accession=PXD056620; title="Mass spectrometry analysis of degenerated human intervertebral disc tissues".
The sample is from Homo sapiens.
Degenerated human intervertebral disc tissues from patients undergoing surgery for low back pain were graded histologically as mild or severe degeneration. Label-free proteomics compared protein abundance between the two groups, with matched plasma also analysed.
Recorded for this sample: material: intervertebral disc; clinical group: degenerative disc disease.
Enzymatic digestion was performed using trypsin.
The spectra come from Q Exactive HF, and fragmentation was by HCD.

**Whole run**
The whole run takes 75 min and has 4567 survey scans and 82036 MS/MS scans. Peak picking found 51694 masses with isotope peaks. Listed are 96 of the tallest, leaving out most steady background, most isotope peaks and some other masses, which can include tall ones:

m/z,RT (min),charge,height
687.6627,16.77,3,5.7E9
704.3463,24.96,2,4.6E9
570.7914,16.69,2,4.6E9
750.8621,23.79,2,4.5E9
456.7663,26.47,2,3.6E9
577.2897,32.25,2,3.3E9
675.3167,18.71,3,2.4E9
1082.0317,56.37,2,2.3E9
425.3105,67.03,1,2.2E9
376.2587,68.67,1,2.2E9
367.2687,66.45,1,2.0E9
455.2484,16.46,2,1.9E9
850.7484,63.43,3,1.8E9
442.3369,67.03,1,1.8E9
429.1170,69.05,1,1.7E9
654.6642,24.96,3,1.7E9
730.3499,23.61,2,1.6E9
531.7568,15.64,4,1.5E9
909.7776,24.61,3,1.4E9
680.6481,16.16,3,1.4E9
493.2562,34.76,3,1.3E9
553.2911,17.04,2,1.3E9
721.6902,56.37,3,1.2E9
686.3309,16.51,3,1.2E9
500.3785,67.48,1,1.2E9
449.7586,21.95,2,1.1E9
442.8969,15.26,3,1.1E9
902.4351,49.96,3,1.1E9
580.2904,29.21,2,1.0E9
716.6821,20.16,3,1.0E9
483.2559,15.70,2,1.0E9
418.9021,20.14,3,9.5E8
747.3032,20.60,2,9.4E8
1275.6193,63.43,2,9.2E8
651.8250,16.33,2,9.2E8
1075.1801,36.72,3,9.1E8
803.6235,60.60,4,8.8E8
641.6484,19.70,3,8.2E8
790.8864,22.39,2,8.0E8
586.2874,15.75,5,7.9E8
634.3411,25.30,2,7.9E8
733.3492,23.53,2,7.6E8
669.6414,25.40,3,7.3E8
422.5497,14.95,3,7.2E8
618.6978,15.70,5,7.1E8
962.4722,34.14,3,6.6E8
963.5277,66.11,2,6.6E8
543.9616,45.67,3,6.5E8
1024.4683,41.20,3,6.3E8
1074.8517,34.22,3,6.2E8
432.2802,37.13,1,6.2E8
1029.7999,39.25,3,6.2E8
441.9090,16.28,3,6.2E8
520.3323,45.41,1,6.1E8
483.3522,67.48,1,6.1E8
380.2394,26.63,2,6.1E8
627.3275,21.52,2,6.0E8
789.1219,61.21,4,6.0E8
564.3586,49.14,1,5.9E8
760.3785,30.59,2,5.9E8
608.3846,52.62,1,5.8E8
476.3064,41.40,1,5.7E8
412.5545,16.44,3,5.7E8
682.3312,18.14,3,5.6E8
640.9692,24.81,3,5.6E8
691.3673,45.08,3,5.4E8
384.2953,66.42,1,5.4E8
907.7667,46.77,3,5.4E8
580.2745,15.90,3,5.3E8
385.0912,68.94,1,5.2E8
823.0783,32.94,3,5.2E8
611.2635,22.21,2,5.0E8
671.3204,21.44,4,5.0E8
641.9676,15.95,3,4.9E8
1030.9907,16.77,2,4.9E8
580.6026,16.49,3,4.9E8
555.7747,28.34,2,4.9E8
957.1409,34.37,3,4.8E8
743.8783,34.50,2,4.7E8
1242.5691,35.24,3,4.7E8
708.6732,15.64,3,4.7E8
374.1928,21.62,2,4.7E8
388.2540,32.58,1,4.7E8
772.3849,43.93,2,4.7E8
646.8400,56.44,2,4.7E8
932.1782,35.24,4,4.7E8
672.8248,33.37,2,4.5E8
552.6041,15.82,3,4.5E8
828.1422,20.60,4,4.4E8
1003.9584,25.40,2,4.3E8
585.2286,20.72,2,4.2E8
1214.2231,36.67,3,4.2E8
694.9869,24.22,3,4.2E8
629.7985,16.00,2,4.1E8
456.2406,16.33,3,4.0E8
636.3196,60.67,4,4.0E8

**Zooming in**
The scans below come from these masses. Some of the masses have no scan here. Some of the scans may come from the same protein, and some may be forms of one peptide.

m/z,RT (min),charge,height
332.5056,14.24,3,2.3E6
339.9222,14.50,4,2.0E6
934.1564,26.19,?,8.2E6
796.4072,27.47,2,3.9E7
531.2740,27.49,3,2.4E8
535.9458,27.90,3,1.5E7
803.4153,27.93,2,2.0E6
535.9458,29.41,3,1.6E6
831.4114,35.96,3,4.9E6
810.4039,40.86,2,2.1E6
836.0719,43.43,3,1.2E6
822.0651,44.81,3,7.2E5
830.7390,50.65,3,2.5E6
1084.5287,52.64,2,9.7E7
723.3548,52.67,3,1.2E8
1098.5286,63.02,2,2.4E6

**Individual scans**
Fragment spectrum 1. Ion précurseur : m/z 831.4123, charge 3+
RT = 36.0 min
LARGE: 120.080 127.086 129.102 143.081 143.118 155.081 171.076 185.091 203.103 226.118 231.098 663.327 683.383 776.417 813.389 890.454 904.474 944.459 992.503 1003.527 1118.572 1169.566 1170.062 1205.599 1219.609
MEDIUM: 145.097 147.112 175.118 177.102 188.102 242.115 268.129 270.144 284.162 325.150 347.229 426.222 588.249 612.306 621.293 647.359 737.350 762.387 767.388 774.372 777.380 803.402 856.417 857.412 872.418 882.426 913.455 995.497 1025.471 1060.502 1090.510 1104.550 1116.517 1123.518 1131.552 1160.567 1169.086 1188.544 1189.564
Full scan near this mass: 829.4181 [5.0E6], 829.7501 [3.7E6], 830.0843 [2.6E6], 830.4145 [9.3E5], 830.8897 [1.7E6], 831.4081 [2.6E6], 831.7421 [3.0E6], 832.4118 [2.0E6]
Peptide call: not identified

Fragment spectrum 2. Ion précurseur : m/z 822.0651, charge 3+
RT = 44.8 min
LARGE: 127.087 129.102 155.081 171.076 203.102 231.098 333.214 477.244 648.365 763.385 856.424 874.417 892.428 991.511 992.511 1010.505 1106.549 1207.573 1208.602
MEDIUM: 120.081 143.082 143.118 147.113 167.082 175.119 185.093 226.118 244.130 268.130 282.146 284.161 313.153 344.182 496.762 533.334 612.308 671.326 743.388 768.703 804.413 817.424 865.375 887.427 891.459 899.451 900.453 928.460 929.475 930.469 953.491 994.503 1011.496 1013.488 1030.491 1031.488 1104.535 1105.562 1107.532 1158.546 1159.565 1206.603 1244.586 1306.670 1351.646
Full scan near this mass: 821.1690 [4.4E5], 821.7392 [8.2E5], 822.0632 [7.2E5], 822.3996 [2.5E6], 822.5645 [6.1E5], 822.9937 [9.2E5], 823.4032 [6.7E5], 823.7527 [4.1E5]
Peptide call: TEIDKPSQMQVTDVQ[Deamidated]DN[Deamidated]SISVK
Reliability: high
Fragment ions: y1-H2O at 129.102, y1 at 147.113, a2 at 203.102, b2 at 231.098, int(PSQ) at 313.153, y3 at 333.214, b3 at 344.182, y5 at 533.334, y6 at 648.365, b12-NH3 2+ at 671.326, y7 at 763.385, y8-H2O at 874.417, y8 at 892.428, b8 at 899.451, b9 at 1030.491, b9 isotope at 1031.488, b10 at 1158.546, y11 at 1207.573

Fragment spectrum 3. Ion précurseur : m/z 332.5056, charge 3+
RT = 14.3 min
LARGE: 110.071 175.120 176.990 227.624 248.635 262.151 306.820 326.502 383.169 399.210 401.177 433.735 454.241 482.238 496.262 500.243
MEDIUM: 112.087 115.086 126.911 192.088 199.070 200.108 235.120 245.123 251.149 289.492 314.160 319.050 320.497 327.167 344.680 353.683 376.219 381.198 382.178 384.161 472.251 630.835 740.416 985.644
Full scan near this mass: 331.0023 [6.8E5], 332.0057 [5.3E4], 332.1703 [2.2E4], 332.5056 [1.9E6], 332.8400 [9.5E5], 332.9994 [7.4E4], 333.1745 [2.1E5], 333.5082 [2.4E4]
Peptide call: EDRVPHSR
Reliability: high
Fragment ions: immonium H at 110.071, immonium R-NH3 at 112.087, y1 at 175.120, b3-H2O 2+ at 192.088, y3 2+ at 200.108, int(PH) at 235.120, y2-NH3 at 245.123, y4 2+ at 248.635, y6 3+ at 251.149, y2 at 262.151, y7 3+ at 289.492, parent-H2O 3+ at 326.502, y6 2+ at 376.219, y3-H2O at 381.198, b3-H2O at 383.169, y3 at 399.210, b3 at 401.177, y7 2+ at 433.735, a4 at 472.251, b4-H2O at 482.238, y4 at 496.262, b4 at 500.243

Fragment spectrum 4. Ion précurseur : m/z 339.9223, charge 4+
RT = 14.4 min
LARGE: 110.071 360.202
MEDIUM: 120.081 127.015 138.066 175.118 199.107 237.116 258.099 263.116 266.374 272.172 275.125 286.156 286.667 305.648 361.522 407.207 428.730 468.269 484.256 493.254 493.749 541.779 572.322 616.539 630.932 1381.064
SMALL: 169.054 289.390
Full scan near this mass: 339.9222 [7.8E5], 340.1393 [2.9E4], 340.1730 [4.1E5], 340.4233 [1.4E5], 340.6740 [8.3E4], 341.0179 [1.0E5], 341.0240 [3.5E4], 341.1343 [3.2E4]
Peptide call: HHPEHFSGRPR
Reliability: high
Fragment ions: immonium H at 110.071, immonium F at 120.081, b2 2+ at 138.066, y1 at 175.118, y2 at 272.172, b2 at 275.125, y7 3+ at 286.156, y5 2+ at 286.667, y6 2+ at 360.202, y9 3+ at 361.522, y10 3+ at 407.207, y7 2+ at 428.730, y4-NH3 at 468.269, y8 2+ at 493.254, y9 2+ at 541.779, y5 at 572.322

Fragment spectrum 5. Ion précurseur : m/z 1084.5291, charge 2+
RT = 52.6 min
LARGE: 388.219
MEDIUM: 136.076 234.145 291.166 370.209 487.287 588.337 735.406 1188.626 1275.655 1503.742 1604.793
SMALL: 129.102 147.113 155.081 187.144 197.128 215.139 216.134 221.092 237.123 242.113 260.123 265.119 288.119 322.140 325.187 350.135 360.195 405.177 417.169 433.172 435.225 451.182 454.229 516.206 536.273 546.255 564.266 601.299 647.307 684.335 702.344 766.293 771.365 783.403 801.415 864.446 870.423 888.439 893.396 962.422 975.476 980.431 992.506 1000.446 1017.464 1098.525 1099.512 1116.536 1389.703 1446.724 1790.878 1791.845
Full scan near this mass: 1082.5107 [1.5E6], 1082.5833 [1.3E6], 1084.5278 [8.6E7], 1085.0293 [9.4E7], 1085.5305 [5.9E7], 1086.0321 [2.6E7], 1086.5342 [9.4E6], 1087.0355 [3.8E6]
Peptide call: ITYGETGGNSPVQEFTVPGSK
Reliability: high
Fragment ions: y1-H2O at 129.102, immonium Y at 136.076, y1 at 147.113, int(PG) at 155.081, a2 at 187.144, b2-H2O at 197.128, b2 at 215.139, y2-H2O at 216.134, int(YG) at 221.092, y2 at 234.145, int(TY-CO) at 237.123, int(PGS) at 242.113, int(TY) at 265.119, int(GET) at 288.119, y3 at 291.166, int(TYG) at 322.140, int(PVQ) at 325.187, int(YGE) at 350.135, b3-H2O at 360.195, y4-H2O at 370.209, y4 at 388.219, int(QEF) at 405.177, b4 at 435.225, int(TYGE) at 451.182, int(PVQE) at 454.229, y5 at 487.287, a5 at 536.273, b5-H2O at 546.255, b5 at 564.266, y6 at 588.337, int(PVQEF) at 601.299, b6-H2O at 647.307, int(PVQEFT) at 702.344, y7 at 735.406, y8 at 864.446, b9 at 893.396, b10-H2O at 962.422, y9-NH3 at 975.476, b10 at 980.431, y9 at 992.506, y11 at 1188.626, y12 at 1275.655, y13 at 1389.703, y14 at 1446.724, y15 at 1503.742, y16 at 1604.793

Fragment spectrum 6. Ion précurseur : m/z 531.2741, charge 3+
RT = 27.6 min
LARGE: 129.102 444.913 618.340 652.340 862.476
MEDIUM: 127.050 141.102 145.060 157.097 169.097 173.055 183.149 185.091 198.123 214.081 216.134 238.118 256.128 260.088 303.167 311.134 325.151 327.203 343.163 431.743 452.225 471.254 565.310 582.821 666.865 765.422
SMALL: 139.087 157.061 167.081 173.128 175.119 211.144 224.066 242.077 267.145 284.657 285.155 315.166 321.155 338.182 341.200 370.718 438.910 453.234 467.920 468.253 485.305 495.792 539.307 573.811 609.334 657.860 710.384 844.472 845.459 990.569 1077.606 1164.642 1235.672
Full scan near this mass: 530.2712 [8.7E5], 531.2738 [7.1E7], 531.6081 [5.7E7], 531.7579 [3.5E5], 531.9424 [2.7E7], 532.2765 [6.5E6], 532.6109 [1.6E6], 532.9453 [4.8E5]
Peptide call: GDSPASSKPISINYR
Reliability: high
Fragment ions: int(PA-CO) at 141.102, a2 at 145.060, int(SP-CO) at 157.097, int(SP-H2O) at 167.081, int(PA) at 169.097, b2 at 173.055, y1 at 175.119, int(PI-CO) at 183.149, int(SP) at 185.091, int(SK-H2O) at 198.123, int(PI) at 211.144, int(SK) at 216.134, int(SPA-H2O) at 238.118, b3-H2O at 242.077, int(SPA) at 256.128, b3 at 260.088, int(SSK-H2O) at 285.155, int(SSK) at 303.167, int(SIN) at 315.166, y2-NH3 at 321.155, y2 at 338.182, int(SPAS) at 343.163, y7 2+ at 431.743, y12 3+ at 444.913, y3 at 452.225, int(PASSK) at 471.254, y8 2+ at 495.792, y9 2+ at 539.307, y4 at 565.310, y10-H2O 2+ at 573.811, y10 2+ at 582.821, y11-H2O 2+ at 609.334, y11 2+ at 618.340, y5 at 652.340, y12-H2O 2+ at 657.860, y12 2+ at 666.865, y13 2+ at 710.384, y6 at 765.422, y7-H2O at 844.472, y7-NH3 at 845.459, y7 at 862.476, y8 at 990.569, y9 at 1077.606, y10 at 1164.642, y11 at 1235.672

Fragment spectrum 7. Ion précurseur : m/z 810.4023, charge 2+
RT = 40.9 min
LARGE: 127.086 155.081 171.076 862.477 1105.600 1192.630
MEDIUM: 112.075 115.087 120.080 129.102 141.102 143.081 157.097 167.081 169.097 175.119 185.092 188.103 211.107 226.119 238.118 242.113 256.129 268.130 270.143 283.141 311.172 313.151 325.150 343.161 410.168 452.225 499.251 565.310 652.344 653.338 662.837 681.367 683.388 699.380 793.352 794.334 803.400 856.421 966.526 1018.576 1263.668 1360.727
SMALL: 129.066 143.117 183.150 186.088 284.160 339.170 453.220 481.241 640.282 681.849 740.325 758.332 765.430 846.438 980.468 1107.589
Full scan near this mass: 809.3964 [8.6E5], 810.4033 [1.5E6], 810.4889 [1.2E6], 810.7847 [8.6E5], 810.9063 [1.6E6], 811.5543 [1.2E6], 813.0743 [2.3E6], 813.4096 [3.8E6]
Against scan 6, the neutral mass is about 27.99 Da heavier. Recurring here: scan 6's y1, y3, y4, y5, y6 and y7. Shifted by that mass: scan 6's y8 to 1018.576, y9 to 1105.600, y10 to 1192.630, y11 to 1263.668.
Peptide call: GDSPASSK[Formyl]PISINYR
Reliability: fairly high
Fragment ions: y1 at 175.119, int(SPA-H2O) at 238.118, int(SPA) at 256.129, int(SPAS) at 343.161, b5-H2O at 410.168, y3 at 452.225, int(PASSK[Formyl]) at 499.251, y4 at 565.310, y5 at 652.344, b8-H2O at 740.325, b8 at 758.332, y6 at 765.430, y7 at 862.477, y8 at 1018.576, y9 at 1105.600, y10 at 1192.630, y11 at 1263.668, y12 at 1360.727

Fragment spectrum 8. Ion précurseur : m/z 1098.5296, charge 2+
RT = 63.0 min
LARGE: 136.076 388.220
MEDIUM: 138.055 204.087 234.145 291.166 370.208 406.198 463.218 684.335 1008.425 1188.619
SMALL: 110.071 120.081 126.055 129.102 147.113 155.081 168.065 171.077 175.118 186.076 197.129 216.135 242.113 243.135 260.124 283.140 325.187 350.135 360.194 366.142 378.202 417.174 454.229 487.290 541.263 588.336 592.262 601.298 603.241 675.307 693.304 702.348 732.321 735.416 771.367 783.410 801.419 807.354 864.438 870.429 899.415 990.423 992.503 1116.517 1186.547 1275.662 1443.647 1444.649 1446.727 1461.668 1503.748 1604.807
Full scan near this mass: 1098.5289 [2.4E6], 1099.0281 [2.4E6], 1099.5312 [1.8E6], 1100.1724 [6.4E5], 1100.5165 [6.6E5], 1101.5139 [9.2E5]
Against scan 5, this peptide measures about 28.00 Da heavier. Shared peaks include scan 5's y6, y8, y9, y11, y12, y14, y15 and y16. Shifted by that mass: that scan's b2 to 243.135, b4 to 463.218, b5 to 592.262, b10 to 1008.425.
Peptide call: [Formyl]-ITYGETGGNSPVQEFTVPGSK
Reliability: medium
Fragment ions: immonium F at 120.081, y1-H2O at 129.102, immonium Y at 136.076, y1 at 147.113, int(PG) at 155.081, int(PV) at 197.129, y2-H2O at 216.135, y2 at 234.145, int(PGS) at 242.113, b2 at 243.135, y3 at 291.166, int(PVQ) at 325.187, int(YGE) at 350.135, y4-H2O at 370.208, a3 at 378.202, y4 at 388.220, b3 at 406.198, int(PVQE) at 454.229, b4 at 463.218, y5 at 487.290, y6 at 588.336, b5 at 592.262, int(PVQEF) at 601.298, b6-H2O at 675.307, b6 at 693.304, int(PVQEFT) at 702.348, b7-H2O at 732.321, b8 at 807.354, y8 at 864.438, b10-H2O at 990.423, y9 at 992.503, b10 at 1008.425, b12-H2O at 1186.547, y11 at 1188.619, y12 at 1275.662, b14-H2O at 1443.647, b14-H2O isotope at 1444.649, y14 at 1446.727, y15 at 1503.748, y16 at 1604.807

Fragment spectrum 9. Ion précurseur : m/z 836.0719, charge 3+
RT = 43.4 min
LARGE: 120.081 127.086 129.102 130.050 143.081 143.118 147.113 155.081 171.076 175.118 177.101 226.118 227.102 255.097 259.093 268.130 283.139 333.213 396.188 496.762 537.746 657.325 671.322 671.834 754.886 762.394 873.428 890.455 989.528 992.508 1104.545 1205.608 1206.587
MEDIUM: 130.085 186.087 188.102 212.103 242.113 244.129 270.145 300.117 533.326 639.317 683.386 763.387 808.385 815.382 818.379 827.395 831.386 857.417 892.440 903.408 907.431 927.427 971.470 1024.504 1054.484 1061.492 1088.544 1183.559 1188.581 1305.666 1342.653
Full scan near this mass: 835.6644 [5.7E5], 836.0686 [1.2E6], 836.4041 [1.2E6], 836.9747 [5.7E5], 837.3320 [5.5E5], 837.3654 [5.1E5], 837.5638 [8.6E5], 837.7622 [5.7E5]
Relative to scan 2, this peptide measures about 42.02 Da heavier. The peaks in common include scan 2's y1, y3 and y5.
Peptide call: [Formyl]-TEIDKPSQM[Oxidation]QVTDVQDNSISVK
Reliability: low
Alternative assignments: [Formyl]-TEIDKP[Oxidation]SQMQVTDVQDNSISVK, very low
Fragment ions (first sequence): y1-H2O at 129.102, b1 at 130.050, y1-NH3 at 130.085, y1 at 147.113, b2 at 259.093, y3 at 333.213, y5 at 533.326, b9 2+ at 537.746, y7 at 762.394, y8-NH3 at 873.428, y8 at 890.455, b8 at 927.427, y9 at 989.528, y10 at 1104.545, y11-NH3 at 1188.581, y11 at 1205.608

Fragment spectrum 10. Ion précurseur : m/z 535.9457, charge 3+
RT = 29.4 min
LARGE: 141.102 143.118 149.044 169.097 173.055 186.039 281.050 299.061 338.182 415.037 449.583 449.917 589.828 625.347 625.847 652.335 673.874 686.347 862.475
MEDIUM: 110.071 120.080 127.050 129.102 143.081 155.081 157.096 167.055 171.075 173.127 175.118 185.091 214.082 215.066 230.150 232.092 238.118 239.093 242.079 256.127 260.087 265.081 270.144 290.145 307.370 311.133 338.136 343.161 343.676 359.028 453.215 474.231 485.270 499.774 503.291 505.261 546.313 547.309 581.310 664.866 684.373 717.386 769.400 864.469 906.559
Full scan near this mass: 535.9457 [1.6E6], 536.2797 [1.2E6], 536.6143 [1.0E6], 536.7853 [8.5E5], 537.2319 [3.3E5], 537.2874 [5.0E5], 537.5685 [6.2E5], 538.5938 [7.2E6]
Relative to scan 6, this peptide measures about 14.01 Da heavier. The peaks in common include scan 6's b2, b3, y1, y2, y5 and y7. Shifted by that mass, divided by the ion's charge: scan 6's y9 2+ to 546.313, y10 2+ to 589.828, y11 2+ to 625.347, y12 2+ to 673.874, y12 3+ to 449.583.
Peptide call: GDSPASSK[Methyl]PISINYR
Reliability: fairly high
Fragment ions: b2 at 173.055, y1 at 175.118, a3 at 232.092, int(SPA-H2O) at 238.118, b3-H2O at 242.079, int(SPA) at 256.127, b3 at 260.087, y2 at 338.182, int(SPAS) at 343.161, y12 3+ at 449.583, y12 3+ isotope at 449.917, int(PASSK[Methyl]) at 485.270, y9 2+ at 546.313, y10-NH3 2+ at 581.310, y10 2+ at 589.828, y11 2+ at 625.347, y11 2+ isotope at 625.847, y5 at 652.335, y12-H2O 2+ at 664.866, y12 2+ at 673.874, y13 2+ at 717.386, y7 at 862.475

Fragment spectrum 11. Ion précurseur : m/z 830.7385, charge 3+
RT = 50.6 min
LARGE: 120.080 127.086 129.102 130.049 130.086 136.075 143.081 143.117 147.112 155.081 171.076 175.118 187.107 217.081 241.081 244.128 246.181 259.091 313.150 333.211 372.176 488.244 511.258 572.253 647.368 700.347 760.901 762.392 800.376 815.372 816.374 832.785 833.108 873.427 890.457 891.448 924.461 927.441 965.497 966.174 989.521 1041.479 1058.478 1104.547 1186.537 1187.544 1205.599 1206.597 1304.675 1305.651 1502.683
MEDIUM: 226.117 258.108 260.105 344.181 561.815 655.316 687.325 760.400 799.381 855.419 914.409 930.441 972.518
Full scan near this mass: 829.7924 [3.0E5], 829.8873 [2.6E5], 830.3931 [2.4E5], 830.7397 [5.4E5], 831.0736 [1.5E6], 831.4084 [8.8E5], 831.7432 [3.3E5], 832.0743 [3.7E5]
Peptide call: [Formyl]-TEIDKPSQMQVTDVQDNSISVK
Reliability: fairly high
Fragment ions: y1-H2O at 129.102, b1 at 130.049, y1-NH3 at 130.086, y1 at 147.112, b2-H2O at 241.081, y2 at 246.181, b2 at 259.091, int(PSQ) at 313.150, y3 at 333.211, a3 at 344.181, b3 at 372.176, y6 at 647.368, y7 at 762.392, b7 at 799.381, y8-NH3 at 873.427, y8 at 890.457, b8 at 927.441, y9 at 989.521, b9 at 1058.478, y10 at 1104.547, b10 at 1186.537, b10 isotope at 1187.544, y11 at 1205.599, y11 isotope at 1206.597, y12 at 1304.675

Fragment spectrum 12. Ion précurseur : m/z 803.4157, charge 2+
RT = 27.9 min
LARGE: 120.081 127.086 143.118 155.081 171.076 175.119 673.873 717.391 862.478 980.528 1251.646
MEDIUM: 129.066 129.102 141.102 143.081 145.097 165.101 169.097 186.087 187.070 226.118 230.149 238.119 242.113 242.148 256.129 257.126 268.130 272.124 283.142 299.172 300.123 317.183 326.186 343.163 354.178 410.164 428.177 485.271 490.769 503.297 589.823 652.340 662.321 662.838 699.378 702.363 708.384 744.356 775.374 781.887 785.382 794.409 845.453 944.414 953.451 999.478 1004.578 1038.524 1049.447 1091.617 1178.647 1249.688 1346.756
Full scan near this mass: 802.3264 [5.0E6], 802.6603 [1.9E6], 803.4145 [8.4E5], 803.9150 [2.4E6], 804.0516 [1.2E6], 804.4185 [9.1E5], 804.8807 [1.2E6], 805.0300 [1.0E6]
Same neutral mass as scan 10, at another charge, but 2 min earlier. Shared peaks include scan 10's y1, y5, y7, y10 2+, y12 2+ and y13 2+.
Peptide call: GDSPASSK[Methyl]PISINYR
Reliability: fairly high
Fragment ions: int(PA-CO) at 141.102, int(PA) at 169.097, y1 at 175.119, int(SK[Methyl]) at 230.149, int(SPA-H2O) at 238.119, int(SPA) at 256.129, int(SSK[Methyl]-H2O) at 299.172, int(SSK[Methyl]) at 317.183, int(SPAS) at 343.163, b5-H2O at 410.164, b5 at 428.177, int(PASSK[Methyl]) at 485.271, y10 2+ at 589.823, y5 at 652.340, y12 2+ at 673.873, y13-H2O 2+ at 708.384, y13 2+ at 717.391, b8 at 744.356, parent-H2O 2+ at 794.409, y7-NH3 at 845.453, y7 at 862.478, y8 at 1004.578, y9 at 1091.617, y10 at 1178.647, y11 at 1249.688

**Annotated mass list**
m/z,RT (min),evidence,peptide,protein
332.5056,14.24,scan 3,EDRVPHSR,FN1
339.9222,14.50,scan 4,HHPEHFSGRPR,FN1
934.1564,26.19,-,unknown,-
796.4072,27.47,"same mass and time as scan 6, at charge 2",GDSPASSKPISINYR,FN1
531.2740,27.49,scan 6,GDSPASSKPISINYR,FN1
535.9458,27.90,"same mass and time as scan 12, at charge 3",GDSPASSK[Methyl]PISINYR,FN1
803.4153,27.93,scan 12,GDSPASSK[Methyl]PISINYR,FN1
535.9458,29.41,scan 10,GDSPASSK[Methyl]PISINYR,FN1
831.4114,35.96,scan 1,unknown,-
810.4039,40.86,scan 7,GDSPASSK[Formyl]PISINYR,FN1
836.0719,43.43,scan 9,[Formyl]-TEIDKPSQM[Oxidation]QVTDVQDNSISVK (uncertain),"FN1, if the peptide is right"
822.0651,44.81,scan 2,TEIDKPSQMQVTDVQ[Deamidated]DN[Deamidated]SISVK,FN1
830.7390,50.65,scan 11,[Formyl]-TEIDKPSQMQVTDVQDNSISVK,FN1
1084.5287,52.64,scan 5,ITYGETGGNSPVQEFTVPGSK,FN1
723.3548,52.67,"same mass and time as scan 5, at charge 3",ITYGETGGNSPVQEFTVPGSK,FN1
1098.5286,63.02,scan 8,[Formyl]-ITYGETGGNSPVQEFTVPGSK (uncertain),"FN1, if the peptide is right"

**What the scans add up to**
- Scans 2, 3, 4, 5, 6, 7, 10, 11 and 12: 5 peptides of Fibronectin (FN1, P02751). These scans cover residues 1483-1501, 1571-1591 and 1616-1652 of its 2477 residues. Scans 8 and 9 may belong here too.